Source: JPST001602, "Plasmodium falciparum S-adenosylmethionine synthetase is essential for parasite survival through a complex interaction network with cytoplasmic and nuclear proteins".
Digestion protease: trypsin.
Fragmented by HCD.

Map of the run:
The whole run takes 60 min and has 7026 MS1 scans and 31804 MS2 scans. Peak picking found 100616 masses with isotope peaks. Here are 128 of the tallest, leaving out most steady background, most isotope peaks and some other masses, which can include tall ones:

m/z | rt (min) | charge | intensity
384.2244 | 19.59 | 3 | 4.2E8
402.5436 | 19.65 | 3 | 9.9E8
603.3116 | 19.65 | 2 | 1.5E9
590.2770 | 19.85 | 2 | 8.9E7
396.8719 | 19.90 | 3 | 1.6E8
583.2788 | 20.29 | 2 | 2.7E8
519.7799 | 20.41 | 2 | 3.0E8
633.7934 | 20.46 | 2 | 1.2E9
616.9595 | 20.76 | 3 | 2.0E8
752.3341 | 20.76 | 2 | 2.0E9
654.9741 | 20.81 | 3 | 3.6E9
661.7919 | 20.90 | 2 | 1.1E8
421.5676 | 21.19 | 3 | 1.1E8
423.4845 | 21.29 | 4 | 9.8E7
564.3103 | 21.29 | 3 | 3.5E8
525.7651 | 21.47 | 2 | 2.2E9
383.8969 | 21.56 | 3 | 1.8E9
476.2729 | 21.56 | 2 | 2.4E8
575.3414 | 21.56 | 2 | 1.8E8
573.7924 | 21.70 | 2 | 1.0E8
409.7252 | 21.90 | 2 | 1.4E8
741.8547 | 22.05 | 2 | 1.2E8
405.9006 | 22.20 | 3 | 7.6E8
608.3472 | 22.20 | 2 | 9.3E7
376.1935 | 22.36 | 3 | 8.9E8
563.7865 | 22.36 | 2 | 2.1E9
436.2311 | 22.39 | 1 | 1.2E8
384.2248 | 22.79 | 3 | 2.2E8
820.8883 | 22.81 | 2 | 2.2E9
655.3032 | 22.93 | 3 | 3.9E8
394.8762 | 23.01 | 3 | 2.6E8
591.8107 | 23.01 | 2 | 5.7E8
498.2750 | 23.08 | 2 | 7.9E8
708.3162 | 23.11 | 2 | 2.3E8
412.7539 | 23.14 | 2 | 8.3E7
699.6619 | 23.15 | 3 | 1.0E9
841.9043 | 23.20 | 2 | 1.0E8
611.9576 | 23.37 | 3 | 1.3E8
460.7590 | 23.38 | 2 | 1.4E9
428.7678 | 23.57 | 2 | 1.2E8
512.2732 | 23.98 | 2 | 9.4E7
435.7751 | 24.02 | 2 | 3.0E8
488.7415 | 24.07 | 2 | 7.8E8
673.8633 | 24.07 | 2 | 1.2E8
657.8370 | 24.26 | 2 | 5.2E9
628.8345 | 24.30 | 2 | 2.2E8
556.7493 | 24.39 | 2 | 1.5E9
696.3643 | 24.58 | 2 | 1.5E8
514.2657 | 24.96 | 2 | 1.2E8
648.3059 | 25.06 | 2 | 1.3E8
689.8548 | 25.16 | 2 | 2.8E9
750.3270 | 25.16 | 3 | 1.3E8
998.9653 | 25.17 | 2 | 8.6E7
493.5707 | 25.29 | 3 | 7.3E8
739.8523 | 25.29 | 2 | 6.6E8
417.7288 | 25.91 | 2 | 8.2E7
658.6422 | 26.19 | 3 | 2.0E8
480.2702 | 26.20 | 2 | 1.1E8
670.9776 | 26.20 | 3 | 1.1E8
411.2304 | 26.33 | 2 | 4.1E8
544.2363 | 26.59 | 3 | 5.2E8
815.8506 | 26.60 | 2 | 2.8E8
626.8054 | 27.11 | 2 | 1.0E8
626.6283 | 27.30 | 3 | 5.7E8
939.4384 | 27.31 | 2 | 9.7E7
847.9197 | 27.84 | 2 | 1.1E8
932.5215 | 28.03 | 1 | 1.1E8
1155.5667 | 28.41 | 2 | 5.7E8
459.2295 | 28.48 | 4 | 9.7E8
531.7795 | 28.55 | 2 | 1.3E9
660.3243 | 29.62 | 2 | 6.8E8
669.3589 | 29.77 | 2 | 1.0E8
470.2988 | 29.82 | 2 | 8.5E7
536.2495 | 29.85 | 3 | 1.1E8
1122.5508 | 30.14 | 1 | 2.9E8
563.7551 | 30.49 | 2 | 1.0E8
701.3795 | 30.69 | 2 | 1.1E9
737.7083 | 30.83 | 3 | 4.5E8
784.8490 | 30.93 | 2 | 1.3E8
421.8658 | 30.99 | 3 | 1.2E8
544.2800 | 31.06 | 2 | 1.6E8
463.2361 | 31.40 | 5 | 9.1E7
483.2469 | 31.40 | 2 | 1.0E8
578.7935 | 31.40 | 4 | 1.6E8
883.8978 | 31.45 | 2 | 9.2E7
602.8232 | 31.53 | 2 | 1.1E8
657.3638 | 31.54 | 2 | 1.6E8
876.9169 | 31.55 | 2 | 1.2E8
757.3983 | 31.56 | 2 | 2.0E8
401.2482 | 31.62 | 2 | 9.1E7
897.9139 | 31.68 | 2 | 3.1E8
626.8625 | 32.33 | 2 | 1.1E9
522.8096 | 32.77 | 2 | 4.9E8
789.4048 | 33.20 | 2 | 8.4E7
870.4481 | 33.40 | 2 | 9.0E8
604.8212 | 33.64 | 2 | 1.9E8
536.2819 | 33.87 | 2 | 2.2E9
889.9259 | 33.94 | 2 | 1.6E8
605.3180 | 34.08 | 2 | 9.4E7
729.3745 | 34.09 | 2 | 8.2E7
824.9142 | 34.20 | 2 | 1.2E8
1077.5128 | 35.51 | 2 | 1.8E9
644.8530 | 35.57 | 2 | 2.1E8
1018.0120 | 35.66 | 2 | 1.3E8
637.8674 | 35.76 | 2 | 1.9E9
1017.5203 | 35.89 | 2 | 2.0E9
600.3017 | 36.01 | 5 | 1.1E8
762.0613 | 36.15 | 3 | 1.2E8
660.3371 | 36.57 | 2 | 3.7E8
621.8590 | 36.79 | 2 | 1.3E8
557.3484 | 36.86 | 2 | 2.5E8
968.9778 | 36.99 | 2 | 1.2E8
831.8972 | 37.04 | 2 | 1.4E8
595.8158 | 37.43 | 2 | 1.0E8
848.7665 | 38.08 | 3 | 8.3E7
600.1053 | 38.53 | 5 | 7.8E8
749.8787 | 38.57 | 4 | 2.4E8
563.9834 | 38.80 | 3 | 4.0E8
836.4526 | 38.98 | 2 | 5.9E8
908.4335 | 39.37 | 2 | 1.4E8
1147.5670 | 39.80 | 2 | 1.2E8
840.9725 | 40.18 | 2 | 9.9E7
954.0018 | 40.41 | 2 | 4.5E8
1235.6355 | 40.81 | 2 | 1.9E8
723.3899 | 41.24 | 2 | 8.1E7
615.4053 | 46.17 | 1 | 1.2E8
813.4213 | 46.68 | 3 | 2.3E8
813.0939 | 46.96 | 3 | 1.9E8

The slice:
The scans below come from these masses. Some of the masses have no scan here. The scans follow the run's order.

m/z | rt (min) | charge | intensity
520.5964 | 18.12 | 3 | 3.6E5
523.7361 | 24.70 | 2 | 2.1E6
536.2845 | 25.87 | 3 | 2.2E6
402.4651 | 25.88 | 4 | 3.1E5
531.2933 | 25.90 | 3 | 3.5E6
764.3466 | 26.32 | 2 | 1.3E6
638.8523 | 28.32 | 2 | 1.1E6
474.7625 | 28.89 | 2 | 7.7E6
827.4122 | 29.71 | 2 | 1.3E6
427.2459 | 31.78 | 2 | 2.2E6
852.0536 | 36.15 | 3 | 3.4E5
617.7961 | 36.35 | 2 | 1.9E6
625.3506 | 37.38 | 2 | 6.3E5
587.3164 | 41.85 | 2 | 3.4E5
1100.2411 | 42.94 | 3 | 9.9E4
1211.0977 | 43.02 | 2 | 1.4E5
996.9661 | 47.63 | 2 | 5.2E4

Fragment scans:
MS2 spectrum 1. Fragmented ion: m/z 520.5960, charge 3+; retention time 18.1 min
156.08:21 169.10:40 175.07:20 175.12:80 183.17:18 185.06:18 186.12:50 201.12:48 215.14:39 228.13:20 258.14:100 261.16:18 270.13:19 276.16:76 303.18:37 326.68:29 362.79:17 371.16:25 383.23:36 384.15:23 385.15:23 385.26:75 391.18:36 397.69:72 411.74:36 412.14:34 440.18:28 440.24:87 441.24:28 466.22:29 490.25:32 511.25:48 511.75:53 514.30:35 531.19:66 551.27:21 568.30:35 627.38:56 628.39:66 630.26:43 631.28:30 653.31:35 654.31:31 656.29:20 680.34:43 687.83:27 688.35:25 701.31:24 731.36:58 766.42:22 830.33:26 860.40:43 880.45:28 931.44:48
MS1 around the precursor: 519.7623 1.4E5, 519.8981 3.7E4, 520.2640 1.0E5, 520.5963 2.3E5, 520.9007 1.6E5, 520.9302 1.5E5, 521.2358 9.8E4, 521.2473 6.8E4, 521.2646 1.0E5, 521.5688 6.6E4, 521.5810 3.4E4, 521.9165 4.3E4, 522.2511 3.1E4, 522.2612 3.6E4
Peak assignments: 276.16 [y2], 391.18 [y3], 490.25 [y4], 653.31 [y5], 880.45 [y7], 631.28 [y10²⁺], 687.83 [y11²⁺], 186.12 [b2], 680.34 [b6], 397.69 [b7²⁺], 258.14 [y2-H2O], 169.10 [b2-NH3]
Top hit: GKLEDHNIYVDEK
Certainty: secure
Not ruled out: nothing close

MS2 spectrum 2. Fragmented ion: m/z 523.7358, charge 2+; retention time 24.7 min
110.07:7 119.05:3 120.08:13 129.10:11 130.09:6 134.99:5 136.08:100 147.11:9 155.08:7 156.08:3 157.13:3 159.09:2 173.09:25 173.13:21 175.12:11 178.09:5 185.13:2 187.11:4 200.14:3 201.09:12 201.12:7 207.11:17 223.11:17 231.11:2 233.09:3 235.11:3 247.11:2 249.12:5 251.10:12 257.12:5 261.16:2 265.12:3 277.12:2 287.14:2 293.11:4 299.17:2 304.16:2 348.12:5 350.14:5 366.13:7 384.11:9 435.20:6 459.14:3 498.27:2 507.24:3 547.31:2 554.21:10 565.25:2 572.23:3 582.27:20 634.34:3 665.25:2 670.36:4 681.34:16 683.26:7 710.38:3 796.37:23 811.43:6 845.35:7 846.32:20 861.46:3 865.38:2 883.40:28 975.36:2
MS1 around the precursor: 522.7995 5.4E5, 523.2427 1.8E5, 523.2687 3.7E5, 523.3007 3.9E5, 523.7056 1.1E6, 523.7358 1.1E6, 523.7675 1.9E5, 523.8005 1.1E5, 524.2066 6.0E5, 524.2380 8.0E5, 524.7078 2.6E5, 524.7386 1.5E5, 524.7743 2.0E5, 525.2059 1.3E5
Peak assignments: 175.12 [y1], 304.16 [y2], 435.20 [y3], 582.27 [y4], 681.34 [y5], 796.37 [y6], 883.40 [y7], 251.10 [b2], 366.13 [b3], 287.14 [y2-NH3], 565.25 [y4-NH3], 865.38 [y7-H2O], 233.09 [b2-H2O], 348.12 [b3-H2O], 223.11 [a2], 120.08 [immonium F], 136.08 [immonium Y]
Top hit: YSDVFMER
Certainty: secure
Not ruled out: nothing close

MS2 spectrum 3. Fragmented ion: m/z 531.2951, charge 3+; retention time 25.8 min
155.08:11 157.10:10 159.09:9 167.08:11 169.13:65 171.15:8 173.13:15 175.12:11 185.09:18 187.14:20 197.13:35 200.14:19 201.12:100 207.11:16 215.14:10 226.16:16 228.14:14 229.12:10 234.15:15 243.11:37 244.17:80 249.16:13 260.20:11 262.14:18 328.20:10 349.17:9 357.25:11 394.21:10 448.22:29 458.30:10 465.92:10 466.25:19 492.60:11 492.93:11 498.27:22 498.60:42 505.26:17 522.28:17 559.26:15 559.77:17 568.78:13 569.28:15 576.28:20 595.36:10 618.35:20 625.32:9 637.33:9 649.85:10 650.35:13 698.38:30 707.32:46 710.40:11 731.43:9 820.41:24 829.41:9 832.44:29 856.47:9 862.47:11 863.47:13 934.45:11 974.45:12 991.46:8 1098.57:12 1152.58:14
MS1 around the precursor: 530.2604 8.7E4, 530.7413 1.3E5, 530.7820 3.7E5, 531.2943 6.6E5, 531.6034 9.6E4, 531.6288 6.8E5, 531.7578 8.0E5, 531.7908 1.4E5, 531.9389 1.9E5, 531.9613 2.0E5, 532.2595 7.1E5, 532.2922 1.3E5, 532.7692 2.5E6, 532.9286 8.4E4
Peak assignments: 244.17 [y2], 357.25 [y3], 458.30 [y4], 595.36 [y5], 856.47 [y7], 1098.57 [y9], 649.85 [y11²⁺], 698.38 [y12²⁺], 465.92 [y12³⁺], 498.27 [y13³⁺], 197.13 [b2], 226.16 [y2-H2O], 169.13 [a2], 637.33 [internal PPSINQ], 650.35 [y11²⁺ isotope]
Top hit: VPPSINQFNHTLPK
Certainty: secure
Not ruled out: nothing close
Apparently also in the isolation window: AGNLMQWDK, charge 2, m/z 531.76; its peaks: 243.11 [b3], 262.14 [y2], 448.22 [y3], 576.28 [y4], 707.32 [y5], 820.41 [y6], 934.45 [y7], 991.46 [y8]

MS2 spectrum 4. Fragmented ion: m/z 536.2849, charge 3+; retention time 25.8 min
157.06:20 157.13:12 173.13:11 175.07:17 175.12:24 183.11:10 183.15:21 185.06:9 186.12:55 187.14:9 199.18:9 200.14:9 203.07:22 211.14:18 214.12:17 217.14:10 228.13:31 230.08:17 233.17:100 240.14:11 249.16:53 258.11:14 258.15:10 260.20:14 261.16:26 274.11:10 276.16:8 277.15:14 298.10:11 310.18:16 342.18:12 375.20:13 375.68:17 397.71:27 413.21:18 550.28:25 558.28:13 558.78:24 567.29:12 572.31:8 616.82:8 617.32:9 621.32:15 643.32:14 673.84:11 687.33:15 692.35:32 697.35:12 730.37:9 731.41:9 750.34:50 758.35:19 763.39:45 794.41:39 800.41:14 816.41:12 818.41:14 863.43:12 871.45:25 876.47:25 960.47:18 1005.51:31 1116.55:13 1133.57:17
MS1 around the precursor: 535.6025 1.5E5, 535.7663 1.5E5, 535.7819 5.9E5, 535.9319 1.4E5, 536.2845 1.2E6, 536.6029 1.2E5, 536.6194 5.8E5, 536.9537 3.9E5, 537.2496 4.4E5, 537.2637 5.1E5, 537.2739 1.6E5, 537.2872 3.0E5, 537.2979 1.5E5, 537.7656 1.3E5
Peak assignments: 276.16 [y2], 413.21 [y3], 550.28 [y4], 621.32 [y5], 692.35 [y6], 763.39 [y7], 876.47 [y8], 1005.51 [y9], 1133.57 [y10], 567.29 [y10²⁺], 616.82 [y11²⁺], 673.84 [y12²⁺], 261.16 [b2], 375.20 [b3], 258.15 [y2-H2O], 1116.55 [y10-NH3], 558.28 [y10-H2O²⁺], 558.78 [y10-NH3²⁺], 233.17 [a2], 214.12 [internal AAA], 342.18 [internal NVQ], 617.32 [y11²⁺ isotope]
Top hit: FLNVQELAAAHHEK
Certainty: secure
Not ruled out: nothing close
Apparently also in the isolation window: SDALDYVYK, charge 2, m/z 537.26; its peaks: 203.07 [b2], 274.11 [b3], 310.18 [y2], 572.31 [y4], 687.33 [y5], 871.45 [y7]

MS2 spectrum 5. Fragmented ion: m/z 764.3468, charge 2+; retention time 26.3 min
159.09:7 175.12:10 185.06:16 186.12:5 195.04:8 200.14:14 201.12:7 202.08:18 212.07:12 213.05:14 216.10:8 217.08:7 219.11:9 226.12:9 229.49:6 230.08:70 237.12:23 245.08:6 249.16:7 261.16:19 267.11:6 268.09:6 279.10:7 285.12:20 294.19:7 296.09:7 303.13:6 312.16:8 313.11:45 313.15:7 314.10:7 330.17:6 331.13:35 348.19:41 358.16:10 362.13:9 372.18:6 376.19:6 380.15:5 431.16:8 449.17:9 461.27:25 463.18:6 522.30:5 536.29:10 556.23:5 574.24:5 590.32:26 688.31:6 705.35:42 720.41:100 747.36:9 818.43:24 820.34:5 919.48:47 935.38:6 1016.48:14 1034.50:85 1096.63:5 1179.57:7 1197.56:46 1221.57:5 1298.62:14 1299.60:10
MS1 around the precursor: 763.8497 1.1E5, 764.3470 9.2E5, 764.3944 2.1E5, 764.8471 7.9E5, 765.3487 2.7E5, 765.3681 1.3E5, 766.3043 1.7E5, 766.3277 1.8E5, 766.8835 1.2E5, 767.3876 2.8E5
Peak assignments: 261.16 [y2], 348.19 [y3], 461.27 [y4], 590.32 [y5], 705.35 [y6], 818.43 [y7], 919.48 [y8], 1034.50 [y9], 1197.56 [y10], 1298.62 [y11], 230.08 [b2], 331.13 [b3], 330.17 [y3-H2O], 688.31 [y6-NH3], 1016.48 [y9-H2O], 1179.57 [y10-H2O], 212.07 [b2-H2O], 213.05 [b2-NH3], 313.11 [b3-H2O], 314.10 [b3-NH3], 202.08 [a2], 303.13 [a3], 201.12 [internal LS], 216.10 [internal NT], 217.08 [internal DT], 245.08 [internal DE], 279.10 [internal YD], 358.16 [internal LDE], 362.13 [internal TYD-H2O], 380.15 [internal TYD]
Top hit: DNTYDTLDELSNK
Certainty: secure
Not ruled out: nothing close

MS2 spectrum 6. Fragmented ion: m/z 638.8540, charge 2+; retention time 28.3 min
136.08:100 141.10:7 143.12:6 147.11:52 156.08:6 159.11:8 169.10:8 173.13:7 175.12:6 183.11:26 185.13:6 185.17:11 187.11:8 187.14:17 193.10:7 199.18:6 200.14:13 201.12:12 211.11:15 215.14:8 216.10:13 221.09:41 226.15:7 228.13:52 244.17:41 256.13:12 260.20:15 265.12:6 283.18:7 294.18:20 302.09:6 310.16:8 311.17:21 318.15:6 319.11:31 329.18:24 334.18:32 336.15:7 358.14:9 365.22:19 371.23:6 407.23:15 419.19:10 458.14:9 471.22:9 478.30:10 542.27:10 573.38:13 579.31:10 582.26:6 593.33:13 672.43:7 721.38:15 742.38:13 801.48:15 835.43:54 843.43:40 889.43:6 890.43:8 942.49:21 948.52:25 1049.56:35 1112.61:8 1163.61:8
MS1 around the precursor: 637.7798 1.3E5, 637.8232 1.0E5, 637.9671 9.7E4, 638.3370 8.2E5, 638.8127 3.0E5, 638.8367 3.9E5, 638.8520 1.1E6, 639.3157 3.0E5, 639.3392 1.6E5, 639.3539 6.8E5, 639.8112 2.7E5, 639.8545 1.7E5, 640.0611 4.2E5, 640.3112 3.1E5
Peak assignments: 147.11 [y1], 294.18 [y2], 365.22 [y3], 478.30 [y4], 593.33 [y5], 721.38 [y6], 835.43 [y7], 948.52 [y8], 1049.56 [y9], 1163.61 [y10], 228.13 [b2], 329.18 [b3], 211.11 [b2-NH3], 311.17 [b3-H2O], 200.14 [a2], 358.14 [internal NQD], 471.22 [internal LNQD]
Top hit: LNTLNQDIAFK
Certainty: probable
Not ruled out: nothing close

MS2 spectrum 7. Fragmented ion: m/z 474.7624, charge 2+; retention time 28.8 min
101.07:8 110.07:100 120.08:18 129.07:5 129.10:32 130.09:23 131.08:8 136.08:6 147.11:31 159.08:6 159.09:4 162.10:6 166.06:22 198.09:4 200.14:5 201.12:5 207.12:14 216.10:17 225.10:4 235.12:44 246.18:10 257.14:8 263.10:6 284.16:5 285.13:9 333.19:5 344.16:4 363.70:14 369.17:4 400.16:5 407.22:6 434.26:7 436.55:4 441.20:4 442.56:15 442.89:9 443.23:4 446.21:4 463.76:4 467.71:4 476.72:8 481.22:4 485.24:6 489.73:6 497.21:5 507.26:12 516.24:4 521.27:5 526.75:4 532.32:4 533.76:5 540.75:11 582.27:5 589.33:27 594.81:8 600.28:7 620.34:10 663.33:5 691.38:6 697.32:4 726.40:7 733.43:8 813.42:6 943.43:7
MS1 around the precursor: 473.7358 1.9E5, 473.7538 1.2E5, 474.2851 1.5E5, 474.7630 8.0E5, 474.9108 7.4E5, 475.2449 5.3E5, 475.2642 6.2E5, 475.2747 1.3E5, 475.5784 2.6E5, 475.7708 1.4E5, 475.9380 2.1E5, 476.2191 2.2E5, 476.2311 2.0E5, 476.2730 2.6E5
Peak assignments: 147.11 [y1], 333.19 [y2], 507.26 [y4], 620.34 [y5], 733.43 [y6], 216.10 [b2], 129.10 [y1-H2O], 130.09 [y1-NH3], 198.09 [b2-H2O], 159.09 [immonium W]
Top hit: TNLLSSWK
Certainty: secure
Not ruled out: nothing close

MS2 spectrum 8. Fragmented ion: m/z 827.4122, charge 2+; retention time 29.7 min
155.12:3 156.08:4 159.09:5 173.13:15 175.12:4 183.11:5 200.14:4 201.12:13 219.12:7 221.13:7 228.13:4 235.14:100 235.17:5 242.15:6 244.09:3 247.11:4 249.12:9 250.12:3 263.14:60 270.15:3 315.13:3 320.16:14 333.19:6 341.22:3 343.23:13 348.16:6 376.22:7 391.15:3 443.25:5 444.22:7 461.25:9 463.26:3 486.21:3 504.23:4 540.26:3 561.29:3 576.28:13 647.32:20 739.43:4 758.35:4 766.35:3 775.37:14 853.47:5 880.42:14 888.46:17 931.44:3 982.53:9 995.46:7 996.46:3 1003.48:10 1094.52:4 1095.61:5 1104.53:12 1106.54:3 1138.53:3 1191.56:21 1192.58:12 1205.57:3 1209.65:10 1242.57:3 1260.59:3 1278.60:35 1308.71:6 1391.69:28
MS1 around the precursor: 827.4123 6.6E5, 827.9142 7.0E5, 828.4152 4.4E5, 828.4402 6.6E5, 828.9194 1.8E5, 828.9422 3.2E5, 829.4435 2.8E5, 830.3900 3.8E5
Peak assignments: 333.19 [y2], 461.25 [y3], 576.28 [y4], 647.32 [y5], 775.37 [y6], 888.46 [y7], 1003.48 [y8], 1104.53 [y9], 1191.56 [y10], 1278.60 [y11], 1391.69 [y12], 263.14 [b2], 376.22 [b3], 463.26 [b4], 766.35 [b7], 444.22 [y3-NH3], 758.35 [y6-NH3], 1260.59 [y11-H2O], 235.14 [a2], 173.13 [internal LS-CO], 183.11 [internal LS-H2O], 201.12 [internal LS], 242.15 [internal LQ], 244.09 [internal DQ], 315.13 [internal QAD], 391.15 [internal SSTD], 159.09 [immonium W]
Top hit: YVLSSTDLQADQWK
Certainty: secure
Not ruled out: nothing close

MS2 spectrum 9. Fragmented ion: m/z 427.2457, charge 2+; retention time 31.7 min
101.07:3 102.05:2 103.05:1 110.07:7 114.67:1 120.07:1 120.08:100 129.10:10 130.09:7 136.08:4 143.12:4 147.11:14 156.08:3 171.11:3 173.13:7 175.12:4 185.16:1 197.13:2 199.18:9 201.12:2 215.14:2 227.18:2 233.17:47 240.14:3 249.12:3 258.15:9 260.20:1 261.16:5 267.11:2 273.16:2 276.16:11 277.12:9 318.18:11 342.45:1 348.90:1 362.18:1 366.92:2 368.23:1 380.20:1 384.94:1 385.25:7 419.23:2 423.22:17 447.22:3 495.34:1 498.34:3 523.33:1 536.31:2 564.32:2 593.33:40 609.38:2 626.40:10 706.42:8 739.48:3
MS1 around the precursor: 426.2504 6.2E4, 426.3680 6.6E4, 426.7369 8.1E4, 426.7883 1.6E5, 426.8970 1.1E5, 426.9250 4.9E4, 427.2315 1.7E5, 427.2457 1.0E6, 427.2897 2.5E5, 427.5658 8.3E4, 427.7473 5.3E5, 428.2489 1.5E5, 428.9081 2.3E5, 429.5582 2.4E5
Peak assignments: 147.11 [y1], 276.16 [y2], 423.22 [y3], 536.31 [y4], 593.33 [y5], 706.42 [y6], 261.16 [b2], 318.18 [b3], 129.10 [y1-H2O], 130.09 [y1-NH3], 258.15 [y2-H2O], 233.17 [a2], 143.12 [internal IG-CO], 171.11 [internal IG], 249.12 [internal FE-CO], 277.12 [internal FE], 447.22 [internal GIFE], 102.05 [immonium E], 120.08 [immonium F]
Top hit: FIGIFEK
Certainty: secure
Not ruled out: nothing close

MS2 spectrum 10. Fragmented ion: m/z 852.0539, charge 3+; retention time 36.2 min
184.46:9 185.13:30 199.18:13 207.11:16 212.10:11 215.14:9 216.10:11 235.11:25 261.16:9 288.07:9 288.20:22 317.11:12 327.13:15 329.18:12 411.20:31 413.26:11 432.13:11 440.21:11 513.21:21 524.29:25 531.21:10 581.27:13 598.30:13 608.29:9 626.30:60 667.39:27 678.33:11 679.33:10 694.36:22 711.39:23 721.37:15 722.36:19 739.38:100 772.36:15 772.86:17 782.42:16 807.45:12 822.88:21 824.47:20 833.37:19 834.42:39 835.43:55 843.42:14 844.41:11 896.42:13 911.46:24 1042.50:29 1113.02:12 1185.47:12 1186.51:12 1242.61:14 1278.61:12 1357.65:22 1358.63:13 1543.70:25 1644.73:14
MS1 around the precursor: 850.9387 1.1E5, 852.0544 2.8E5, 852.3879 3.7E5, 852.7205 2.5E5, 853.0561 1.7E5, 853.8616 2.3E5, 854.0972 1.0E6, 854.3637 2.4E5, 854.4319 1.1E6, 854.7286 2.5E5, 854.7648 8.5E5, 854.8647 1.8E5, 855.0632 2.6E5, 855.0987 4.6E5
Peak assignments: 288.20 [y2], 667.39 [y5], 782.42 [y6], 911.46 [y7], 1042.50 [y8], 1242.61 [y10], 1357.65 [y11], 679.33 [y11²⁺], 1543.70 [y13], 772.36 [y13²⁺], 1644.73 [y14], 822.88 [y14²⁺], 896.42 [y15²⁺], 185.13 [b2], 317.11 [internal SND], 772.86 [y13²⁺ isotope]
Top hit: AIFSNDDFTGEDSLMEDHLELR
Certainty: secure
Not ruled out: nothing close

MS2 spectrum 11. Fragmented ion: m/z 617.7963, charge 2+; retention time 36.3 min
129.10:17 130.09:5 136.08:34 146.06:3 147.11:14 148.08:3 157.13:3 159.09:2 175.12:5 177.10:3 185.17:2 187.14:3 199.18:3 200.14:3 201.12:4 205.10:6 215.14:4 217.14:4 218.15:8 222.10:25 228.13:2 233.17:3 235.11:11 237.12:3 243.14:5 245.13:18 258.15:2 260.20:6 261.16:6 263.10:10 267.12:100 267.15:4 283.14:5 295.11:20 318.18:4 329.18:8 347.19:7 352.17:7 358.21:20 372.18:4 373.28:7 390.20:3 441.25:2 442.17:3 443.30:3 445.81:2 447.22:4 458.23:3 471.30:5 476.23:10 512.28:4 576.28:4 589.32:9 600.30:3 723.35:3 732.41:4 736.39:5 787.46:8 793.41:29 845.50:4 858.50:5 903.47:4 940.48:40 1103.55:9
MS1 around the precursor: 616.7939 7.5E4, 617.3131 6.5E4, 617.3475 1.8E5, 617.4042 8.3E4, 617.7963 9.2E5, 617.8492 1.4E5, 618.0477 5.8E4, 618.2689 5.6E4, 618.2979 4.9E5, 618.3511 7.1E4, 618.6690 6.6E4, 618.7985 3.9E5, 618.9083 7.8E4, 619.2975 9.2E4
Peak assignments: 147.11 [y1], 218.15 [y2], 347.19 [y3], 476.23 [y4], 589.32 [y5], 736.39 [y6], 793.41 [y7], 940.48 [y8], 1103.55 [y9], 295.11 [b2], 129.10 [y1-H2O], 130.09 [y1-NH3], 200.14 [y2-H2O], 201.12 [y2-NH3], 329.18 [y3-H2O], 458.23 [y4-H2O], 267.12 [a2], 177.10 [internal FG-CO], 205.10 [internal FG], 215.14 [internal LE-CO], 233.17 [internal FL-CO], 243.14 [internal LE], 261.16 [internal FL], 318.18 [internal GFL], 352.17 [internal FGF], 372.18 [internal LEE], 390.20 [internal FLE], 447.22 [internal GFLE], 136.08 [immonium Y]
Top hit: MYFGFLEEAK
Certainty: secure
Not ruled out: nothing close

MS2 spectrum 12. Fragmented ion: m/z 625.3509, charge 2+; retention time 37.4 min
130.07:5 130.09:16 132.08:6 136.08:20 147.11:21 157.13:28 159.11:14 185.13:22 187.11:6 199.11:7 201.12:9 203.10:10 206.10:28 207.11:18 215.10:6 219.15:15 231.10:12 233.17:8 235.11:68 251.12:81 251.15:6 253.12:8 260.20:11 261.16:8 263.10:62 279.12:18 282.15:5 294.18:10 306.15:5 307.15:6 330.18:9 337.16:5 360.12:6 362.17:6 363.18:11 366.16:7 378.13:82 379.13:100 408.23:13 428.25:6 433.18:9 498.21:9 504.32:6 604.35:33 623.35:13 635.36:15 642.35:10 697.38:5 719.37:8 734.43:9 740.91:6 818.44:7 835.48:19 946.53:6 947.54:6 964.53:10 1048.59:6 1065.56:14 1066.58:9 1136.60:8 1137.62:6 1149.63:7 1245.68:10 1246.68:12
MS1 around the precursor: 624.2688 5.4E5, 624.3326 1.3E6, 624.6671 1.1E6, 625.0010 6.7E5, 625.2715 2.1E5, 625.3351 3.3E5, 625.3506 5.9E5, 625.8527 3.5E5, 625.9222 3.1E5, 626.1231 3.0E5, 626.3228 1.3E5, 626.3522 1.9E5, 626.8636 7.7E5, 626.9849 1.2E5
Peak assignments: 147.11 [y1], 260.20 [y2], 504.32 [y4], 635.36 [y5], 734.43 [y6], 835.48 [y7], 964.53 [y8], 1136.60 [y10], 185.13 [b2], 130.09 [y1-NH3], 157.13 [a2]
Top hit: LATETVMMILK
Certainty: secure
Not ruled out: nothing close

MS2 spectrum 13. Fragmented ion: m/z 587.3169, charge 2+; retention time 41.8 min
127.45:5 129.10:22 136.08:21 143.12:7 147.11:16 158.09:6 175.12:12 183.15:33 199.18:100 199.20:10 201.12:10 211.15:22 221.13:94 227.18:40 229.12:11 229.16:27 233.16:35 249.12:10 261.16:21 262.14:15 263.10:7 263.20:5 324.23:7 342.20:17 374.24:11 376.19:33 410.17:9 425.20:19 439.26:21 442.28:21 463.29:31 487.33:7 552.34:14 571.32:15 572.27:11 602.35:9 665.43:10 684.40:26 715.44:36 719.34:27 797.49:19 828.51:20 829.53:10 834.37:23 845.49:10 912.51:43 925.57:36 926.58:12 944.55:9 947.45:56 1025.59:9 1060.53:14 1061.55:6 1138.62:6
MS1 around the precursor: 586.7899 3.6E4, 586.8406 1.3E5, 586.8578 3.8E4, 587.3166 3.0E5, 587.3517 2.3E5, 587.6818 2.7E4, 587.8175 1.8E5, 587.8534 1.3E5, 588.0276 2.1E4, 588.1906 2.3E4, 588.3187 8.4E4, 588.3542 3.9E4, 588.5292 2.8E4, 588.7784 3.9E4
Peak assignments: 147.11 [y1], 262.14 [y2], 425.20 [y3], 572.27 [y4], 719.34 [y5], 834.37 [y6], 947.45 [y7], 1060.53 [y8], 227.18 [b2], 602.35 [b5], 129.10 [y1-H2O], 199.18 [a2], 342.20 [internal LLD], 410.17 [internal DFF], 136.08 [immonium Y]
Top hit: LLLDFFYDK
Certainty: secure
Not ruled out: nothing close
Apparently also in the isolation window: FLDLLEPLGR, charge 2, m/z 586.84; its peaks: 175.12 [y1], 376.19 [b3], 442.28 [y4], 571.32 [y5], 684.40 [y6], 797.49 [y7], 912.51 [y8], 1025.59 [y9]

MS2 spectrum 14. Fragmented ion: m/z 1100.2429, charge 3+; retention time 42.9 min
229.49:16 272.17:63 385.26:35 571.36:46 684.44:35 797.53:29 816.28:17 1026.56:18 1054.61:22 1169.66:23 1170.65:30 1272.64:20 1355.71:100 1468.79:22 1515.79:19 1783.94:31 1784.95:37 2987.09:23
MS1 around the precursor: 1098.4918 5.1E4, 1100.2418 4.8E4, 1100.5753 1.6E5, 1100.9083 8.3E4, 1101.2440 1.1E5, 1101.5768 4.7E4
Peak assignments: 272.17 [y2], 385.26 [y3], 571.36 [y5], 684.44 [y6], 797.53 [y7], 1054.61 [y9], 1169.66 [y10], 1355.71 [y12], 1468.79 [y13], 1783.94 [y16], 1026.56 [b9], 1515.79 [b13], 1784.95 [y16 isotope]
Top hit: IKNEQVNSINDFISNNLGEDQEILSVIPR
Certainty: probable
Not ruled out: nothing close

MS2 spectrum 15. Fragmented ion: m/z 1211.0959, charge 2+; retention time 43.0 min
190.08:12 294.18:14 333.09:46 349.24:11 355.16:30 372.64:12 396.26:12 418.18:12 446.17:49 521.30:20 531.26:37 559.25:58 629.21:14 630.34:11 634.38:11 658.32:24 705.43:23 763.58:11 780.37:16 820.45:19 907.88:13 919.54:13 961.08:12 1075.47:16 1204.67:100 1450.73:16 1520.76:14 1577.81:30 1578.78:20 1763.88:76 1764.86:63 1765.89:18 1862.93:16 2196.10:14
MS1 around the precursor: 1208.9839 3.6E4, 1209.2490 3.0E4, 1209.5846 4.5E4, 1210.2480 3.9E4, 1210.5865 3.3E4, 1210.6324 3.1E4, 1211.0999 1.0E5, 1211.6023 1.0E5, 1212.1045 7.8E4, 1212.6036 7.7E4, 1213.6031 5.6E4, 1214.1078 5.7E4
Peak assignments: 294.18 [y2], 521.30 [y4], 634.38 [y5], 705.43 [y6], 820.45 [y7], 919.54 [y8], 1204.67 [y11], 1520.76 [y14], 1577.81 [y15], 1763.88 [y17], 1862.93 [y18], 333.09 [b3], 446.17 [b4], 559.25 [b5], 658.32 [b6], 418.18 [a4], 531.26 [a5]
Top hit: N[+0.9840]GC[+57.0215]ILVGEGANMPSTVDAINLFK
Certainty: secure
Not ruled out: nothing close

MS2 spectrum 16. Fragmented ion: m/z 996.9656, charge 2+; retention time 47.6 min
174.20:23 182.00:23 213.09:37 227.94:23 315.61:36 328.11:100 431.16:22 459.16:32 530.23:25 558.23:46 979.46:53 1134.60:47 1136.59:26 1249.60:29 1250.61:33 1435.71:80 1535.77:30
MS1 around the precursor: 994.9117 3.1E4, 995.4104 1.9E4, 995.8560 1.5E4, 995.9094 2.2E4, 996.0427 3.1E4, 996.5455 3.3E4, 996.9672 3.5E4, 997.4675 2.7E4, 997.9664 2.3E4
Peak assignments: 1134.60 [y9], 1435.71 [y11], 213.09 [b2], 328.11 [b3], 459.16 [b4], 558.23 [b5], 530.23 [a5]
Top hit: DPDMVWDFWSLRPESL
Certainty: probable
Not ruled out: nothing close

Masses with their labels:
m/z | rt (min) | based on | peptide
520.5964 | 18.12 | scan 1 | GKLEDHNIYVDEK
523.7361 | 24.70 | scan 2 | YSDVFMER
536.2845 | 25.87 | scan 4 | FLNVQELAAAHHEK
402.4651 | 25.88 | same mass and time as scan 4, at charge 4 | FLNVQELAAAHHEK
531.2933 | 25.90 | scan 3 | VPPSINQFNHTLPK
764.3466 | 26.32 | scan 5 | DNTYDTLDELSNK
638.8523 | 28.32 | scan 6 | LNTLNQDIAFK
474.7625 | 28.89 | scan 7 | TNLLSSWK
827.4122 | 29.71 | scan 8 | YVLSSTDLQADQWK
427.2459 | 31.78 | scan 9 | FIGIFEK
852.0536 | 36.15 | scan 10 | AIFSNDDFTGEDSLMEDHLELR
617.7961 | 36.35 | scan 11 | MYFGFLEEAK
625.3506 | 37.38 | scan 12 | LATETVMMILK
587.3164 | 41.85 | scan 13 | LLLDFFYDK
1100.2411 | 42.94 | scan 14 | IKNEQVNSINDFISNNLGEDQEILSVIPR
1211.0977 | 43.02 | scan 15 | N[+0.9840]GC[+57.0215]ILVGEGANMPSTVDAINLFK
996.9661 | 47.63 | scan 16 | DPDMVWDFWSLRPESL